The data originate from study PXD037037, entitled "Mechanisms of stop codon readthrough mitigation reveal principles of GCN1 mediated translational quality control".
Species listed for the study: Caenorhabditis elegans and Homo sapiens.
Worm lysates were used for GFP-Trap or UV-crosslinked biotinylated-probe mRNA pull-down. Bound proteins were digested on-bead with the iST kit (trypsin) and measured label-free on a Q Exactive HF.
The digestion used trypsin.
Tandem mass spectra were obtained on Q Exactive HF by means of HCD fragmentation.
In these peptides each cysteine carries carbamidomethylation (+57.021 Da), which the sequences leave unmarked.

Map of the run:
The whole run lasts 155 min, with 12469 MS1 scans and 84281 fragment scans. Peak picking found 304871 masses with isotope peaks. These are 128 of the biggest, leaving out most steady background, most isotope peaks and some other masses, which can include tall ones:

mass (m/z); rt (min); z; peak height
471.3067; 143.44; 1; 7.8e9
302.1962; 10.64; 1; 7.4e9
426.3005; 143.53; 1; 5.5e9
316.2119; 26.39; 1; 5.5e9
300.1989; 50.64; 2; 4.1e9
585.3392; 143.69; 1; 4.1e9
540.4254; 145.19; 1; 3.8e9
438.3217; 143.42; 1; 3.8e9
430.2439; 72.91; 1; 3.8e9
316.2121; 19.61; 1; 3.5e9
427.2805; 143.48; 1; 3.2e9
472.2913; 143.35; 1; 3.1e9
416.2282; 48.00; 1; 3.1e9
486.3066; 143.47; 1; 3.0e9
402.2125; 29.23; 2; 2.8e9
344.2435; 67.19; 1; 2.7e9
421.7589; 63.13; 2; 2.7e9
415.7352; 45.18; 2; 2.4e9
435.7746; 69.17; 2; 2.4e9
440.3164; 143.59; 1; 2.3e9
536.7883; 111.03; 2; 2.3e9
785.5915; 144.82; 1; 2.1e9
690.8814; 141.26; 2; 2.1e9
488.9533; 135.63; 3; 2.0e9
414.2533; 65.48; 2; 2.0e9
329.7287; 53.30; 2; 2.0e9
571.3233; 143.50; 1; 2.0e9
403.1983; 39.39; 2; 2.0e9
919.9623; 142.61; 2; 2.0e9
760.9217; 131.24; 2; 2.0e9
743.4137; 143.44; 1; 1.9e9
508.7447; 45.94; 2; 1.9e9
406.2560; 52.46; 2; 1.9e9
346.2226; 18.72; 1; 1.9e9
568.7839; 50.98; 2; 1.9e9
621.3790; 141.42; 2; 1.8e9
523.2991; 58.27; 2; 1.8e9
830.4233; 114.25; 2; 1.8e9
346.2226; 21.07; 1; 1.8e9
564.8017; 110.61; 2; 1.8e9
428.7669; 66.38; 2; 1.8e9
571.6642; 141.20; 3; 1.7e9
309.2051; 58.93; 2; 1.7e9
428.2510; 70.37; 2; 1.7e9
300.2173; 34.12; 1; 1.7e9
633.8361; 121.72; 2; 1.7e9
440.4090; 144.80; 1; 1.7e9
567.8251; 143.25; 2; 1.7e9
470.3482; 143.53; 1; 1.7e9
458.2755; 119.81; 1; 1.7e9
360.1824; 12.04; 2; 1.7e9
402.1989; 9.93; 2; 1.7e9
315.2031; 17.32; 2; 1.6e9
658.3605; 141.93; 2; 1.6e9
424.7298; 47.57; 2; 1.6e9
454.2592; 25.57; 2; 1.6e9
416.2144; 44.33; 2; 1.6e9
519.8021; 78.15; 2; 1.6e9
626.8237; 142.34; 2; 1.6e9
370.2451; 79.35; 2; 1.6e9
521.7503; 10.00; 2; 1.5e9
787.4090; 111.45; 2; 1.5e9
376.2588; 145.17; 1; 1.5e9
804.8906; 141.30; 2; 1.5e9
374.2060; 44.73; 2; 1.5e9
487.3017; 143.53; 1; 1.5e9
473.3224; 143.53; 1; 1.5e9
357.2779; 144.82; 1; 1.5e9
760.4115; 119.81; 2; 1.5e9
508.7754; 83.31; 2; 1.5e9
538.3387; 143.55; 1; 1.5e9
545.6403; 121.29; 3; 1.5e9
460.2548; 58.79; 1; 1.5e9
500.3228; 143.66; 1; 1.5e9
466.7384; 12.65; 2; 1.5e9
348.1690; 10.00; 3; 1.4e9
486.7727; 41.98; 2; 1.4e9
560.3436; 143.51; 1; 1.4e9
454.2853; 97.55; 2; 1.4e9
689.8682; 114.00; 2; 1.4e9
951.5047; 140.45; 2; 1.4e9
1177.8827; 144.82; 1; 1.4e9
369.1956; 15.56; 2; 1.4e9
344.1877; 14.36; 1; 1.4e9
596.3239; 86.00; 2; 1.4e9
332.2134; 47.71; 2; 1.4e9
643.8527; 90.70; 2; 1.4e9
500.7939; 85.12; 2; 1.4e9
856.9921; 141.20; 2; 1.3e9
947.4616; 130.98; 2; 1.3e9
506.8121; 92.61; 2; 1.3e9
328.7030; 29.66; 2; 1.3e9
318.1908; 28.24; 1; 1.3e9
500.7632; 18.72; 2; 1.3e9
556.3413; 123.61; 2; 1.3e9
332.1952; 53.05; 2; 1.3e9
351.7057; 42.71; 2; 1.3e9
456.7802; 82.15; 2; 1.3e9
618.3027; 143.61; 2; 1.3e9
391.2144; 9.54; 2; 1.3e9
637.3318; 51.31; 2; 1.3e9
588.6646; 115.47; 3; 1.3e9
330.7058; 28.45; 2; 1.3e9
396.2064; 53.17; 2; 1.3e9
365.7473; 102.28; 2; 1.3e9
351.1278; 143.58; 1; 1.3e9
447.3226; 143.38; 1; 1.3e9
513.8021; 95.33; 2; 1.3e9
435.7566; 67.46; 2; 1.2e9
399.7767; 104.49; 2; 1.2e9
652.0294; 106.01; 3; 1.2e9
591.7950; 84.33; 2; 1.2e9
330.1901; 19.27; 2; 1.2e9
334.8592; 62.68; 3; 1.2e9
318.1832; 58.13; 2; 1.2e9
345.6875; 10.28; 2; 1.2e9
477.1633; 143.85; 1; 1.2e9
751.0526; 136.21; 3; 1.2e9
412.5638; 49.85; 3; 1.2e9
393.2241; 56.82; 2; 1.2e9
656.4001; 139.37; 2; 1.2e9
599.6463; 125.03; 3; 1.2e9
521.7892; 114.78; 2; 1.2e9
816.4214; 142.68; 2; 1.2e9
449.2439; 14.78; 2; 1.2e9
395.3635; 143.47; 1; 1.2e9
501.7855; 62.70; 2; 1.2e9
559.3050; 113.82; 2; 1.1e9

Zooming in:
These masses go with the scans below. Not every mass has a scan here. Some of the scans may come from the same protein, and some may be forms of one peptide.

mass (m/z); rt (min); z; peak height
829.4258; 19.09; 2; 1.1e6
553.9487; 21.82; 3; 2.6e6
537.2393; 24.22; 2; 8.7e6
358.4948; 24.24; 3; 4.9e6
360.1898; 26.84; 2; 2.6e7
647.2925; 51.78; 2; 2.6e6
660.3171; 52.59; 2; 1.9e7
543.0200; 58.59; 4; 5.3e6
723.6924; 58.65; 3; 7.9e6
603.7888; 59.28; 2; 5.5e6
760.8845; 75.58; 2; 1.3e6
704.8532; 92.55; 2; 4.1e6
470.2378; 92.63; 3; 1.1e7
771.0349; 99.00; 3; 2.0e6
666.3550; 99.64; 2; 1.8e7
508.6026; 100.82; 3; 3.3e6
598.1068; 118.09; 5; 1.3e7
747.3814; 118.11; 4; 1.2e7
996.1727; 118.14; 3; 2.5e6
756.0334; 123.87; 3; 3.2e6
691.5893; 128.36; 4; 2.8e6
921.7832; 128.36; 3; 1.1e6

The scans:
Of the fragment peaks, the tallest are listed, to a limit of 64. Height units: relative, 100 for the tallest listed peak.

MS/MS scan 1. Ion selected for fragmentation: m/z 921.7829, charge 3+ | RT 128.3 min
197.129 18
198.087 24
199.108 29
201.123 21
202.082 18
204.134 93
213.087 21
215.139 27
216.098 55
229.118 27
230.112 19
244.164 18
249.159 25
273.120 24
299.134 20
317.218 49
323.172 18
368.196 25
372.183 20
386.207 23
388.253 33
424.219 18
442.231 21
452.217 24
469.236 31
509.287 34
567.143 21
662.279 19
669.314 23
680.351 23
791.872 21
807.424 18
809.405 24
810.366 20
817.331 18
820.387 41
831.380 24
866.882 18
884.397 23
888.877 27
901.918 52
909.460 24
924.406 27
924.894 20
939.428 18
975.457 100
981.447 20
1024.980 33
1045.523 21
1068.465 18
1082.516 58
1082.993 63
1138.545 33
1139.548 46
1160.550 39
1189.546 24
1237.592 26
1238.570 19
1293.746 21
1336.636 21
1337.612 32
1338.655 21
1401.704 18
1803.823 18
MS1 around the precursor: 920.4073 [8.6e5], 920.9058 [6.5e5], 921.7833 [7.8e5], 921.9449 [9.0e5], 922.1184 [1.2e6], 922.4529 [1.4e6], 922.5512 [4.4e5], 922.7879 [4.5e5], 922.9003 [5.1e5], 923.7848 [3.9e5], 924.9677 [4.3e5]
Top candidate: LGTNTLDVFYGGEHVDHVEYEAIGK
Match probability: 98%
From: Calponin-homology (CH) domain-containing protein (fln-1, U4PBJ9)
Explained peaks:
204.134: y2
317.218: y3
388.253: y4
680.351: y6
809.405: y7
1045.523: y9
1160.550: y10
791.872: y14²⁺
820.387: y15²⁺
901.918: y16²⁺
975.457: y17²⁺
1024.980: y18²⁺
1082.516: y19²⁺
1189.546: y21²⁺
386.207: b4
1237.592: y22-H2O²⁺
368.196: b4-H2O
469.236: b5-H2O
244.164: a3
197.129: int. TL-H2O
198.087: int. TN-H2O
201.123: int. LD-CO
215.139: int. TL
216.098: int. TN
229.118: int. LD
273.120: int. GTN

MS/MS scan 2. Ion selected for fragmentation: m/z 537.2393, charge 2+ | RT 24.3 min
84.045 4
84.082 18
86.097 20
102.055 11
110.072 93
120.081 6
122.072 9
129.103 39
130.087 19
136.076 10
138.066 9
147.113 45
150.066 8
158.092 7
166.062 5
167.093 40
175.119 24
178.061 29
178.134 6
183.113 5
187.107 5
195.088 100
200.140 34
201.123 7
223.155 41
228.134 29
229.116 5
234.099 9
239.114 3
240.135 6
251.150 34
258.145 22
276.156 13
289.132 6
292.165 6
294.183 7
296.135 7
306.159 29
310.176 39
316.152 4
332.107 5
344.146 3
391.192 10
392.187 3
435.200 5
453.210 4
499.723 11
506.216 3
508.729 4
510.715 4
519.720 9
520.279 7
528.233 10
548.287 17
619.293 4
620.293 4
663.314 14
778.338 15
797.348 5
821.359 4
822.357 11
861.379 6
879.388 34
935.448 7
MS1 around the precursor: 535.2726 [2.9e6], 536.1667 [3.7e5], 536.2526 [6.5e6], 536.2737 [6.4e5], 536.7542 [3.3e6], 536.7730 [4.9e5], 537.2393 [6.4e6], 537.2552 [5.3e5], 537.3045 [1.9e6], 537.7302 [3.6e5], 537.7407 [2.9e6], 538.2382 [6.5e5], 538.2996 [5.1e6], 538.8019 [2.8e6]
Top candidate: GHTDDIEMR
Match probability: 99%
From: Calponin-homology (CH) domain-containing protein (fln-1, U4PBJ9)
Explained peaks:
175.119: y1
306.159: y2
435.200: y3
548.287: y4
663.314: y5
778.338: y6
879.388: y7
508.729: y8²⁺
195.088: b2
296.135: b3
158.092: y1-NH3
289.132: y2-NH3
861.379: y7-H2O
499.723: y8-H2O²⁺
167.093: a2
528.233: prec-H2O²⁺
201.123: int. DI-CO
229.116: int. DI
239.114: int. HT
332.107: int. TDD
344.146: int. DDI
84.045: E-H2O immonium
86.097: L/I immonium
102.055: E immonium
110.072: H immonium

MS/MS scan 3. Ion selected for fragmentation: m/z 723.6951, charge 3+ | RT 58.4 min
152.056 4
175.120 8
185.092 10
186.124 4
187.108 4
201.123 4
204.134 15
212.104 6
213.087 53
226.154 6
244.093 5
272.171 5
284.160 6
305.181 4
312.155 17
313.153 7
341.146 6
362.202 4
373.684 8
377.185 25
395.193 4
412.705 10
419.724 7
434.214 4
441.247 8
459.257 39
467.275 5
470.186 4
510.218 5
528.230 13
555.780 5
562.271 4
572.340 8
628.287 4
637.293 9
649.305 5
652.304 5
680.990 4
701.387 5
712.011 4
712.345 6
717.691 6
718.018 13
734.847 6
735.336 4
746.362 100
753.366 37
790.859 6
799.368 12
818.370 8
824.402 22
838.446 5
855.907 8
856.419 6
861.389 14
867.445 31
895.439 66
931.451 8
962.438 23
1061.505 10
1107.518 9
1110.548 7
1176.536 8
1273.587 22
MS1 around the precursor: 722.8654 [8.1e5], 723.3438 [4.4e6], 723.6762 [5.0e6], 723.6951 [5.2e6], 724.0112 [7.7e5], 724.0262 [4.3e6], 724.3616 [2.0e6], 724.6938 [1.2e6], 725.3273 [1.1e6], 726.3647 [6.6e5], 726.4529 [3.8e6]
Top candidate: KPNEEYGLQGTNHELPGTGK
Match probability: 99%
From: Iron-binding zinc finger CDGSH type domain-containing protein (cisd-3.1, Q9U3A1)
Explained peaks:
204.134: y2
305.181: y3
362.202: y4
459.257: y5
572.340: y6
701.387: y7
838.446: y8
419.724: y8²⁺
1110.548: y11
555.780: y11²⁺
680.990: y19³⁺
226.154: b2
818.370: b7
931.451: b8
734.847: b13²⁺
799.368: b14²⁺
855.907: b15²⁺
186.124: y2-H2O
187.108: y2-NH3
441.247: y5-H2O
790.859: b14-NH3²⁺
895.439: b16-H2O²⁺
717.691: prec-H2O³⁺
718.018: prec-NH3³⁺
313.153: int. PGTG
341.146: int. PNE
470.186: int. PNEE

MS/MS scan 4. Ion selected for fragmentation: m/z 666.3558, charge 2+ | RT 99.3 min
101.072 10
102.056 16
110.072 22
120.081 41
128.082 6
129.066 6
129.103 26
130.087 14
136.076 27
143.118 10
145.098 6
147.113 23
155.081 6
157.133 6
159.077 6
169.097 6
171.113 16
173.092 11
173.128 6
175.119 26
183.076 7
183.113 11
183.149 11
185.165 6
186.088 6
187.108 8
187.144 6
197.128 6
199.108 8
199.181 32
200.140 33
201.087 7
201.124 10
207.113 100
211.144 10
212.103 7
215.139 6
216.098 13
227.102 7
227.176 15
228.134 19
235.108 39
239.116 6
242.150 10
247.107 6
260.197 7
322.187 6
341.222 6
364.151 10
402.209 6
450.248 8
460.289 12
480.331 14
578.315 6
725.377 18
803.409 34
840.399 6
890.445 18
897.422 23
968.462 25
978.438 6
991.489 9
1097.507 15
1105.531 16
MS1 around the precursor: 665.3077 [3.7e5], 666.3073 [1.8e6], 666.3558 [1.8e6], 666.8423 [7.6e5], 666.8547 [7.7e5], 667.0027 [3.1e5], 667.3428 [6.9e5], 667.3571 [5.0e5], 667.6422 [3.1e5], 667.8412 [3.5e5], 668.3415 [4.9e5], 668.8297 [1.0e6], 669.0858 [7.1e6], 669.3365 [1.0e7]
Top candidate: LLNTSPMDITAR
Match probability: 99%
From: Calponin-homology (CH) domain-containing protein (fln-1, U4PBJ9)
Explained peaks:
175.119: y1
460.289: y4
803.409: y7
402.209: y7²⁺
890.445: y8
991.489: y9
1105.531: y10
227.176: b2
341.222: b3
199.181: a2
Another precursor seems to contribute: SFEAGDFQQFR (2+), giving b2 235.108, y2 322.187, b3 364.151, y3 450.248, y5 725.377, y6 840.399, y7 897.422, y8 968.462, y9 1097.507

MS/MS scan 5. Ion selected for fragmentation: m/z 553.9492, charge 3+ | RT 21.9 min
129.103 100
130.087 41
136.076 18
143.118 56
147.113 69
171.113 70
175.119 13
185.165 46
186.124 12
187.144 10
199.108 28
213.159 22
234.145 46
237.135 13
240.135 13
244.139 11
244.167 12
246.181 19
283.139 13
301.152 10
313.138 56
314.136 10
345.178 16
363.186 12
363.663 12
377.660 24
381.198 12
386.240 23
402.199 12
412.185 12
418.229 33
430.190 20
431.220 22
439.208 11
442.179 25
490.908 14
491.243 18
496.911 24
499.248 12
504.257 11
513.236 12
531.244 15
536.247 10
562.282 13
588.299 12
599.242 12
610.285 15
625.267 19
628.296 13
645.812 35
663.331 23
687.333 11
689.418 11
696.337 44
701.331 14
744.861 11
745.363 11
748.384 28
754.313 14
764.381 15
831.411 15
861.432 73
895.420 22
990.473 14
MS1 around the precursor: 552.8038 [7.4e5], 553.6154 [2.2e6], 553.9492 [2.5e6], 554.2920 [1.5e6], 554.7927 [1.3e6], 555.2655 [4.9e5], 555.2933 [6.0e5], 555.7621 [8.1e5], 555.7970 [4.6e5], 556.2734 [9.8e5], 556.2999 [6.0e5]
Top candidate: VAPTN(deam)GKEPTTAQESK with an M+1 precursor
Match probability: 90%
From: Calponin-homology (CH) domain-containing protein (fln-1, U4PBJ9)
Explained peaks:
147.113: y1
234.145: y2
363.186: y3
491.243: y4
562.282: y5
663.331: y6
764.381: y7
861.432: y8
431.220: y8²⁺
990.473: y9
588.299: y11²⁺
645.812: y12²⁺
696.337: y13²⁺
744.861: y14²⁺
496.911: y14³⁺
171.113: b2
129.103: y1-H2O
130.087: y1-NH3
345.178: y3-H2O
687.333: y13-H2O²⁺
143.118: a2
186.124: int. GK
199.108: int. PT
301.152: int. N(deam)GK
314.136: int. PTN(deam)
402.199: int. TN(deam)GK
430.190: int. N(deam)GKE
499.248: int. PTN(deam)GK
628.296: int. PTN(deam)GKE
745.363: y14²⁺+i

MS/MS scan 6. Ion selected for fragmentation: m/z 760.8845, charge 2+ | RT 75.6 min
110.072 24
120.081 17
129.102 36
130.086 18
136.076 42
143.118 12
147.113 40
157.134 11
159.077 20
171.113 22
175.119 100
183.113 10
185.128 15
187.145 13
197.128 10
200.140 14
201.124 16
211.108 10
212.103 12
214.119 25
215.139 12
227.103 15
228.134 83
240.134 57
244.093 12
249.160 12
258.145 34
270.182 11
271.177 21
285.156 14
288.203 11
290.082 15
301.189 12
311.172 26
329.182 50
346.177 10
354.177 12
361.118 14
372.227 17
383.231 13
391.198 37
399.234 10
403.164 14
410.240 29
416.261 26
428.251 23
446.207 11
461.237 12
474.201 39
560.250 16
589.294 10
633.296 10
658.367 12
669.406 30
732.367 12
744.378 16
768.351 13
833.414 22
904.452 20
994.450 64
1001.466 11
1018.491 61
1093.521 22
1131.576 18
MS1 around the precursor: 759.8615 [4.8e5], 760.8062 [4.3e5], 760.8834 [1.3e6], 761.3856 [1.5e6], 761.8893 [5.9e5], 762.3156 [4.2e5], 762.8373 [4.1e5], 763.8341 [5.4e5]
Top candidate: GTVAVVP(ox)EYQGDAAK
Match probability: 40%
From: Calponin-homology (CH) domain-containing protein (fln-1, U4PBJ9), if the peptide is right
Explained peaks:
147.113: y1
461.237: y5
589.294: y6
994.450: y9
1093.521: y10
732.367: y14²⁺
159.077: b2
258.145: b3
329.182: b4
428.251: b5
129.102: y1-H2O
130.086: y1-NH3
200.140: y2-H2O
201.124: y2-NH3
271.177: y3-H2O
240.134: b3-H2O
311.172: b4-H2O
410.240: b5-H2O
301.189: a4
244.093: int. GDA
270.182: int. VAV
383.231: int. AVVP(ox)
136.076: Y immonium

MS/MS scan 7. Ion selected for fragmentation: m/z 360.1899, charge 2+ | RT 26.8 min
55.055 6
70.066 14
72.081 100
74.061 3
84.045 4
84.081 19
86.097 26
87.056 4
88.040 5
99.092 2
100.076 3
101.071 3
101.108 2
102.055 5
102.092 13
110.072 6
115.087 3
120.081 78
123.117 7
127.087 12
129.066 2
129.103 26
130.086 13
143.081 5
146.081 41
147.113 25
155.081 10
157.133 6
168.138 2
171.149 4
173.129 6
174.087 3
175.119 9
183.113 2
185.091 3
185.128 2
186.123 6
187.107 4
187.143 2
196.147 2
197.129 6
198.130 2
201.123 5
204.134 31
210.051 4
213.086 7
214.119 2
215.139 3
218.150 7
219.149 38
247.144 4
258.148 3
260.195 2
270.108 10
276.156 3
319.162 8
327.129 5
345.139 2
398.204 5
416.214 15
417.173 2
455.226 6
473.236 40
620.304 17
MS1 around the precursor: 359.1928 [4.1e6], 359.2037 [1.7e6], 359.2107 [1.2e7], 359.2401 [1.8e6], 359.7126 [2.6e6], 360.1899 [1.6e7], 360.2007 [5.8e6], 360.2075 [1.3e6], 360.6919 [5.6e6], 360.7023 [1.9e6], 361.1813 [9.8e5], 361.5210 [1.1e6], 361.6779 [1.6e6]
Top candidate: VFGPDGK
Match probability: 99%
From: Calponin-homology (CH) domain-containing protein (fln-1, U4PBJ9)
Explained peaks:
147.113: y1
204.134: y2
319.162: y3
416.214: y4
473.236: y5
620.304: y6
247.144: b2
129.103: y1-H2O
130.086: y1-NH3
186.123: y2-H2O
187.107: y2-NH3
398.204: y4-H2O
455.226: y5-H2O
219.149: a2
127.087: int. GP-CO
155.081: int. GP
185.091: int. PD-CO
213.086: int. PD
270.108: int. GPD
327.129: int. GPDG
70.066: P immonium
72.081: V immonium
84.081: K-NH3 immonium
88.040: D immonium
101.108: K immonium
120.081: F immonium

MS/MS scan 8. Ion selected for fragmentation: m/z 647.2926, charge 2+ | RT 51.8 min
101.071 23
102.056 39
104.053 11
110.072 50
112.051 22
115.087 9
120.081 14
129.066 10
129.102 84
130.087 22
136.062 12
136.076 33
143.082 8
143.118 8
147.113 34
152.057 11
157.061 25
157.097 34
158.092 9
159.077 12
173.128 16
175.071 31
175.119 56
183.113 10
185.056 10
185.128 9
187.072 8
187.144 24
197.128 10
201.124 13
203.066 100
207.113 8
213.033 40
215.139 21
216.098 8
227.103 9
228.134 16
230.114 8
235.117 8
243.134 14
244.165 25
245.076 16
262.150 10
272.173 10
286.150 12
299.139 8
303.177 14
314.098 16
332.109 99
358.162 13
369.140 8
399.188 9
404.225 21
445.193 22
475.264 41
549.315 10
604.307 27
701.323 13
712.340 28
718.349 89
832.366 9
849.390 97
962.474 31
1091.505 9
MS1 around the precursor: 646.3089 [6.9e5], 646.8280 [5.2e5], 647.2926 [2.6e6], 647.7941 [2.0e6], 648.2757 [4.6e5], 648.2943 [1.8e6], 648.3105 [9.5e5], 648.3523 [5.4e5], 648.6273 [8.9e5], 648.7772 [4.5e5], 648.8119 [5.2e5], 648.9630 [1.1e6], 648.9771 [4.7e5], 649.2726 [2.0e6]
Top candidate: SDELMNEATQR
Match probability: 99%
From: Neuroblastoma-amplified sequence (smgl-1, P90841)
Explained peaks:
175.119: y1
303.177: y2
404.225: y3
475.264: y4
604.307: y5
718.349: y6
849.390: y7
962.474: y8
203.066: b2
332.109: b3
445.193: b4
158.092: y1-NH3
286.150: y2-NH3
701.323: y6-NH3
832.366: y7-NH3
185.056: b2-H2O
314.098: b3-H2O
175.071: a2
215.139: int. EL-CO
230.114: int. TQ
243.134: int. EL
245.076: int. DE
358.162: int. DEL
101.071: Q immonium
102.056: E immonium
104.053: M immonium

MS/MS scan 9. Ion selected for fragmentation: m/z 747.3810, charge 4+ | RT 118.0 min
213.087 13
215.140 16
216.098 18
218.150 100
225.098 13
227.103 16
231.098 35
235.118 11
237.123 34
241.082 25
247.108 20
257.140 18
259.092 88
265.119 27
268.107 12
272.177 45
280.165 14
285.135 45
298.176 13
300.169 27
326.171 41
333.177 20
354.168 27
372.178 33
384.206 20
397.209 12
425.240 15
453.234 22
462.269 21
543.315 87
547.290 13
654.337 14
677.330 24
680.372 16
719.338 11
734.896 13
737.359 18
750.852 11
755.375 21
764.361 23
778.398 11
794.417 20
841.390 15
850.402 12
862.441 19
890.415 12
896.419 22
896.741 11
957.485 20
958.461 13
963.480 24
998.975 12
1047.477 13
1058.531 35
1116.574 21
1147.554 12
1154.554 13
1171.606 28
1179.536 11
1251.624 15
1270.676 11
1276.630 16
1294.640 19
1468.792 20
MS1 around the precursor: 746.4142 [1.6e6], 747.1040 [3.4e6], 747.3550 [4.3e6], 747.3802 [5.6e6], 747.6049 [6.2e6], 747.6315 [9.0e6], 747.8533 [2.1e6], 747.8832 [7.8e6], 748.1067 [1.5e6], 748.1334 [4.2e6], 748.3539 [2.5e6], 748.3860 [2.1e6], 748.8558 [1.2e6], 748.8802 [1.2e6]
Top candidate: EEIVFHPEIAEHSPTVLTYNHPIDAK
Match probability: 99%
From: Calponin-homology (CH) domain-containing protein (fln-1, U4PBJ9)
Explained peaks:
218.150: y2
333.177: y3
543.315: y5
680.372: y6
794.417: y7
957.485: y8
1058.531: y9
1171.606: y10
1270.676: y11
1468.792: y13
734.896: y13²⁺
778.398: y14²⁺
1116.574: y20²⁺
259.092: b2
372.178: b3
755.375: b6
1294.640: b11
241.082: b2-H2O
354.168: b3-H2O
453.234: b4-H2O
737.359: b6-H2O
1276.630: b11-H2O
750.852: b13-H2O²⁺
231.098: a2
215.140: int. LT
225.098: int. HS
227.103: int. PE
235.118: int. HP
237.123: int. TY-CO
247.108: int. TY-H2O
257.140: int. FH-CO
265.119: int. TY
280.165: int. PTV-H2O
285.135: int. FH
298.176: int. PTV
326.171: int. PID
384.206: int. VFH
397.209: int. PIDA
677.330: int. PEIAEH

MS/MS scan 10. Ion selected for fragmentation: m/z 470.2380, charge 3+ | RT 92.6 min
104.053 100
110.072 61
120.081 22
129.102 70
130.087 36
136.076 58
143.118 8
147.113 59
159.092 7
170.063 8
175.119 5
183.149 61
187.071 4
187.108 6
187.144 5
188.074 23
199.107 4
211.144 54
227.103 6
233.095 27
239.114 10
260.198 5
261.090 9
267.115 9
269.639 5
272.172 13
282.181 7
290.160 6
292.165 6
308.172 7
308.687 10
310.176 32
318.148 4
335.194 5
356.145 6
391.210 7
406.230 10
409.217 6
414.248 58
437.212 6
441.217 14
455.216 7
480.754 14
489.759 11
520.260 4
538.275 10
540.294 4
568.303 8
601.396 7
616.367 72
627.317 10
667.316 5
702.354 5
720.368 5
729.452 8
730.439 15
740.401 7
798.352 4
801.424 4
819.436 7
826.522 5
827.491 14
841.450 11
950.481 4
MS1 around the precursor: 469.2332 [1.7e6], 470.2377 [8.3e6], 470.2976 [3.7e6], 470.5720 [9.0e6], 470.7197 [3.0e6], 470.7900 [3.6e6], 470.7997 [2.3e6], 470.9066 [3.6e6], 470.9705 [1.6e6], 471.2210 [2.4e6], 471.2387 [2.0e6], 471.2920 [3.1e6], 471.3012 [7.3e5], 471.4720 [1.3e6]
Top candidate: MEGIHTLSVMYK
Match probability: 99%
From: Calponin-homology (CH) domain-containing protein (fln-1, U4PBJ9)
Explained peaks:
147.113: y1
310.176: y2
441.217: y3
627.317: y5
740.401: y6
841.450: y7
489.759: y8²⁺
261.090: b2
129.102: y1-H2O
130.087: y1-NH3
292.165: y2-H2O
480.754: y8-H2O²⁺
950.481: b9-H2O
233.095: a2
187.071: int. EG
187.108: int. SV
239.114: int. HT
308.172: int. GIH
318.148: int. SVM
409.217: int. GIHT
437.212: int. EGIH
104.053: M immonium
110.072: H immonium
136.076: Y immonium

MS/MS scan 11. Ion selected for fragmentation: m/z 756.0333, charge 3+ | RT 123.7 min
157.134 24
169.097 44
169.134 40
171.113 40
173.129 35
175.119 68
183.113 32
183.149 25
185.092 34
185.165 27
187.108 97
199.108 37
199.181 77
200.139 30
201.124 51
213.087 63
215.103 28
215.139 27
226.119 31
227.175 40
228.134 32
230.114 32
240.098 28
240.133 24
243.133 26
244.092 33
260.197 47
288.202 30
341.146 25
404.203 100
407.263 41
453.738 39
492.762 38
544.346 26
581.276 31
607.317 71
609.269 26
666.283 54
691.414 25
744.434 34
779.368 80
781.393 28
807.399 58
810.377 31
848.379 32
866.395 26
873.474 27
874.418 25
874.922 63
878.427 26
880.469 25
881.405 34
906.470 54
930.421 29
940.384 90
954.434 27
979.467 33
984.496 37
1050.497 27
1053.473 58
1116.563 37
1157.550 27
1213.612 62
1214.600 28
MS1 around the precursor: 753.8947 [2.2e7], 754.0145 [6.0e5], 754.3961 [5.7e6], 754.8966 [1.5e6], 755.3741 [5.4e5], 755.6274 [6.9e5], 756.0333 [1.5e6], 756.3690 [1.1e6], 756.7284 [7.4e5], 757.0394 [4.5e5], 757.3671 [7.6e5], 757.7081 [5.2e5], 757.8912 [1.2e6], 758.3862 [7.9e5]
Top candidate: DVEQ(deam)HGICLPDQESHLFLK
Match probability: 15%
Other possibilities: DVEQHGICLPDQESHLFLK with an M+1 precursor (15%)
The 1 Da shift has two readings: isotope or deamidation.
From: Calponin-homology (CH) domain-containing protein (fln-1, U4PBJ9), if the peptide is right
Explained peaks (best match):
260.197: y2
407.263: y3
744.434: y6
873.474: y7
1116.563: y9
1213.612: y10
607.317: y10²⁺
215.103: b2
940.384: b8
1053.473: b9
930.421: b16²⁺
984.496: y8-NH3
492.762: y8-NH3²⁺
187.108: a2
341.146: int. PDQ

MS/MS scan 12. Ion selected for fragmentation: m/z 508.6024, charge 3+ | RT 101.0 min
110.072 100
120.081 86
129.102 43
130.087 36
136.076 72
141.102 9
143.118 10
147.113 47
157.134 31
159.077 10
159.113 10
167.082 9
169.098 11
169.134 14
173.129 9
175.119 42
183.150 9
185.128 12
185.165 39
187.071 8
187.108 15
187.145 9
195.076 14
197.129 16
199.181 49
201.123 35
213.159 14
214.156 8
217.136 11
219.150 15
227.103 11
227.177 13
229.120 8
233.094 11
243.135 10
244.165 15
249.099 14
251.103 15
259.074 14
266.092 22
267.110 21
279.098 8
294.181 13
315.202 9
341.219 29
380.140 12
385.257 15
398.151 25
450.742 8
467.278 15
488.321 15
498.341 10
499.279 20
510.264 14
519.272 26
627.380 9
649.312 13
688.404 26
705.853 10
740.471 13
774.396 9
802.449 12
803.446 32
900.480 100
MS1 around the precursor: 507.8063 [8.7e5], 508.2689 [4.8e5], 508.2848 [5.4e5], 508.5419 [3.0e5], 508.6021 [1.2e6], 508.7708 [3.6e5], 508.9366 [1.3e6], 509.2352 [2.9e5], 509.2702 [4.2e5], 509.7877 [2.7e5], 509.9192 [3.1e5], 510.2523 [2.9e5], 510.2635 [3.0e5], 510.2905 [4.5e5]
Top candidate: ILMEHPDAESLIR
Match probability: 99%
From: Neuroblastoma-amplified sequence (smgl-1, P90841)
Explained peaks:
175.119: y1
488.321: y4
688.404: y6
900.480: y8
450.742: y8²⁺
519.272: y9²⁺
649.312: y11²⁺
705.853: y12²⁺
227.177: b2
510.264: y9-H2O²⁺
199.181: a2
380.140: int. MEH-H2O
398.151: int. MEH
110.072: H immonium

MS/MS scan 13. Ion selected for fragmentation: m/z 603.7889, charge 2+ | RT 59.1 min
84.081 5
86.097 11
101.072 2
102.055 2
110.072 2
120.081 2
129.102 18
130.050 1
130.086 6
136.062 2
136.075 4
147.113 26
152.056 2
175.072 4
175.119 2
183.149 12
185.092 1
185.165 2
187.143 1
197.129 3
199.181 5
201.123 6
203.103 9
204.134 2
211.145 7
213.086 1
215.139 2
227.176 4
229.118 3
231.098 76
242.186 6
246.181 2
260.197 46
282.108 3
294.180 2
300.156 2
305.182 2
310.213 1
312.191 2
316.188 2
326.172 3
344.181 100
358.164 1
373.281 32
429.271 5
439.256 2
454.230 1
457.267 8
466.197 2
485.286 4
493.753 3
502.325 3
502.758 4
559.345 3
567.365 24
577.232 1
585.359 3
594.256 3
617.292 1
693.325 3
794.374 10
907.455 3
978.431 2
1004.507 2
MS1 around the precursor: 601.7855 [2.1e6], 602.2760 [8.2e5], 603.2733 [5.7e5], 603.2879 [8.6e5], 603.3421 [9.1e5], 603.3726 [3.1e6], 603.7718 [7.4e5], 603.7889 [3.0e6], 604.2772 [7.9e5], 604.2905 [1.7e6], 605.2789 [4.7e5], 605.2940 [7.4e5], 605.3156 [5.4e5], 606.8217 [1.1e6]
Top candidate: DSPLTVQ(deam)CTGK
Match probability: 90%
From: Calponin-homology (CH) domain-containing protein (fln-1, U4PBJ9)
Explained peaks:
147.113: y1
204.134: y2
305.182: y3
594.256: y5
693.325: y6
794.374: y7
907.455: y8
454.230: y8²⁺
1004.507: y9
502.758: y9²⁺
129.102: y1-H2O
130.086: y1-NH3
577.232: y5-NH3
493.753: y9-H2O²⁺
282.108: b3-H2O
175.072: a2
84.081: K-NH3 immonium
86.097: L/I immonium

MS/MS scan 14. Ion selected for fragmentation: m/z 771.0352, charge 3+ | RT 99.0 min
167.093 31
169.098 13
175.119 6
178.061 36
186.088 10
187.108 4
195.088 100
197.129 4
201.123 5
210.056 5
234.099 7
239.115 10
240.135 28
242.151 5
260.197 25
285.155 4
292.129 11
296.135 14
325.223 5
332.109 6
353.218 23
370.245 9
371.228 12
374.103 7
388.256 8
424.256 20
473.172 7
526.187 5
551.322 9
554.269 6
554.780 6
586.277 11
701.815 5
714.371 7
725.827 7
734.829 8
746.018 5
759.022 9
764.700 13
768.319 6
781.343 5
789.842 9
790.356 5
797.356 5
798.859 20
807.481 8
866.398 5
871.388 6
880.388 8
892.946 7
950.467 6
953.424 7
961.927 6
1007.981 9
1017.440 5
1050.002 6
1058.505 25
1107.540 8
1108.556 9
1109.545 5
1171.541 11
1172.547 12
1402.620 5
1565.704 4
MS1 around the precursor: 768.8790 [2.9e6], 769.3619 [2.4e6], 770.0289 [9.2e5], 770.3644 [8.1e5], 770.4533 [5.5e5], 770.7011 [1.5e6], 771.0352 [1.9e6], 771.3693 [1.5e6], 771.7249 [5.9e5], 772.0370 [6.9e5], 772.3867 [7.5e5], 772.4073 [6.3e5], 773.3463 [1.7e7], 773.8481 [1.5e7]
Top candidate: GHTDDIEMRDLGQQYYQLK with an M+1 precursor
Match probability: 99%
From: Calponin-homology (CH) domain-containing protein (fln-1, U4PBJ9)
Explained peaks:
260.197: y2
388.256: y3
551.322: y4
892.946: y14²⁺
950.467: y15²⁺
1007.981: y16²⁺
1058.505: y17²⁺
195.088: b2
296.135: b3
526.187: b5
768.319: b7
734.829: b13²⁺
798.859: b14²⁺
880.388: b15²⁺
961.927: b16²⁺
370.245: y3-H2O
371.228: y3-NH3
1050.002: y17-NH3²⁺
725.827: b13-H2O²⁺
871.388: b15-H2O²⁺
1017.440: b17-NH3²⁺
167.093: a2
764.700: prec-H2O³⁺
186.088: int. GQ
239.115: int. HT
242.151: int. QL
292.129: int. QY
332.109: int. TDD

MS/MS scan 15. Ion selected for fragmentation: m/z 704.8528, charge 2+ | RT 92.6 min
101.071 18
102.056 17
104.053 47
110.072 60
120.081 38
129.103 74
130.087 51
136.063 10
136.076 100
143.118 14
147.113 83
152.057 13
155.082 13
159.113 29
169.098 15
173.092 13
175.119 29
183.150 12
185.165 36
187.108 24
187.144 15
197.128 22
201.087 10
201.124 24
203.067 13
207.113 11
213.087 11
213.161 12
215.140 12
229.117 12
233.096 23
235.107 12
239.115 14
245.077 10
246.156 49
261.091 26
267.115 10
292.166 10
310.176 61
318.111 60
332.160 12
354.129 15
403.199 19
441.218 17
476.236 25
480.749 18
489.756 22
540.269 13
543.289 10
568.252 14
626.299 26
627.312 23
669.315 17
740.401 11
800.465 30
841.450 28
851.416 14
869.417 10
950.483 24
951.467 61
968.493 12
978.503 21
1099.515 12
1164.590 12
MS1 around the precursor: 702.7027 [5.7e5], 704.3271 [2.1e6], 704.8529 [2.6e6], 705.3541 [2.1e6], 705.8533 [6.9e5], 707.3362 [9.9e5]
The same neutral mass as scan 10, at another charge and at about the same time. The peaks in common include that scan's b2, y1, y2, y3, y5, y6, y7 and y8²⁺.
Top candidate: MEGIHTLSVMYK
Match probability: 99%
From: Calponin-homology (CH) domain-containing protein (fln-1, U4PBJ9)
Explained peaks:
147.113: y1
310.176: y2
441.218: y3
627.312: y5
740.401: y6
841.450: y7
978.503: y8
489.756: y8²⁺
261.091: b2
318.111: b3
568.252: b5
869.417: b8
968.493: b9
1099.515: b10
129.103: y1-H2O
130.087: y1-NH3
292.166: y2-H2O
480.749: y8-H2O²⁺
851.416: b8-H2O
950.483: b9-H2O
233.096: a2
159.113: int. SV-CO
169.098: int. SV-H2O
187.108: int. SV
187.144: int. TL-CO
197.128: int. TL-H2O
201.124: int. LS
215.140: int. TL
239.115: int. HT
102.056: E immonium
104.053: M immonium
110.072: H immonium
136.076: Y immonium

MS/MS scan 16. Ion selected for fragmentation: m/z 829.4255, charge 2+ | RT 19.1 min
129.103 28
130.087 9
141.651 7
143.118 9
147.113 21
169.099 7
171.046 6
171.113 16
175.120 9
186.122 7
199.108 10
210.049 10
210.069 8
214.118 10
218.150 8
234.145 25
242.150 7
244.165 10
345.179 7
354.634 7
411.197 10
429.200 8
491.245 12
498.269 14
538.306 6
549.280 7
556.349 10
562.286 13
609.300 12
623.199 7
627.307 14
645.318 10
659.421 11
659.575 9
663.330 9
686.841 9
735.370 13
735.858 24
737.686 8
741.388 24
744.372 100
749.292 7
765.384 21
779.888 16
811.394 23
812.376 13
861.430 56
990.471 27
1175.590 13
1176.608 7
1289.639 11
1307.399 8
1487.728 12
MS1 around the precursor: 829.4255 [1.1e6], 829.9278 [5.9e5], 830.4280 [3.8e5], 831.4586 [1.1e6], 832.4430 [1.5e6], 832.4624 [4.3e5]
Top candidate: VAPTNGKEPTTAQESK
Match probability: 99%
From: Calponin-homology (CH) domain-containing protein (fln-1, U4PBJ9)
Explained peaks:
147.113: y1
234.145: y2
491.245: y4
562.286: y5
663.330: y6
861.430: y8
990.471: y9
1175.590: y11
1289.639: y12
645.318: y12²⁺
1487.728: y14
744.372: y14²⁺
779.888: y15²⁺
171.113: b2
498.269: b10²⁺
129.103: y1-H2O
130.087: y1-NH3
345.179: y3-H2O
686.841: y13-H2O²⁺
735.370: y14-H2O²⁺
735.858: y14-NH3²⁺
143.118: a2
169.099: int. AP
186.122: int. GK
199.108: int. PT
429.200: int. EPTT
627.307: int. PTNGKE

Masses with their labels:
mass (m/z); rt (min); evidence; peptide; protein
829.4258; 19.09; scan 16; VAPTNGKEPTTAQESK; fln-1
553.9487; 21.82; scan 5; VAPTN(deam)GKEPTTAQESK with an M+1 precursor; fln-1
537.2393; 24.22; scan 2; GHTDDIEMR; fln-1
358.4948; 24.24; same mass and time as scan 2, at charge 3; GHTDDIEMR; fln-1
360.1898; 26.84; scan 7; VFGPDGK; fln-1
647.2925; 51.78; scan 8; SDELMNEATQR; smgl-1
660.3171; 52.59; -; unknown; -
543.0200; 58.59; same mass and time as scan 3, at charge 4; KPNEEYGLQGTNHELPGTGK; cisd-3.1
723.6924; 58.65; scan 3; KPNEEYGLQGTNHELPGTGK; cisd-3.1
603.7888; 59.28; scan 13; DSPLTVQ(deam)CTGK; fln-1
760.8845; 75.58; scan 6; GTVAVVP(ox)EYQGDAAK (only a guess); fln-1, if the peptide is right
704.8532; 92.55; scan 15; MEGIHTLSVMYK; fln-1
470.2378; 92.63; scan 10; MEGIHTLSVMYK; fln-1
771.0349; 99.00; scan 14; GHTDDIEMRDLGQQYYQLK with an M+1 precursor; fln-1
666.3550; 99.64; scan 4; LLNTSPMDITAR; fln-1
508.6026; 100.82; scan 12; ILMEHPDAESLIR; smgl-1
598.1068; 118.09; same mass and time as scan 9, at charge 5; EEIVFHPEIAEHSPTVLTYNHPIDAK; fln-1
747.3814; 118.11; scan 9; EEIVFHPEIAEHSPTVLTYNHPIDAK; fln-1
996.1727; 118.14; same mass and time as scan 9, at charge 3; EEIVFHPEIAEHSPTVLTYNHPIDAK; fln-1
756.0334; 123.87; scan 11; DVEQ(deam)HGICLPDQESHLFLK (only a guess); fln-1, if the peptide is right
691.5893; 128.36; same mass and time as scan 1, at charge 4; LGTNTLDVFYGGEHVDHVEYEAIGK; fln-1
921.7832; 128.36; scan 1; LGTNTLDVFYGGEHVDHVEYEAIGK; fln-1

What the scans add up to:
- Scans 1, 2, 4, 5, 7, 9, 10, 13, 14, 15 and 16: 9 peptides of Calponin-homology (CH) domain-containing protein (fln-1, U4PBJ9). These scans cover residues 1167-1173, 1231-1256, 1300-1324, 1365-1380, 1741-1751, 1782-1793, 1799-1817 and 1822-1833 of its 2259 residues. Scans 6 and 11 may belong here too.
- Scans 8 and 12: 2 peptides of Neuroblastoma-amplified sequence (smgl-1, P90841). These scans cover residues 662-674 and 990-1000 of its 1615 residues.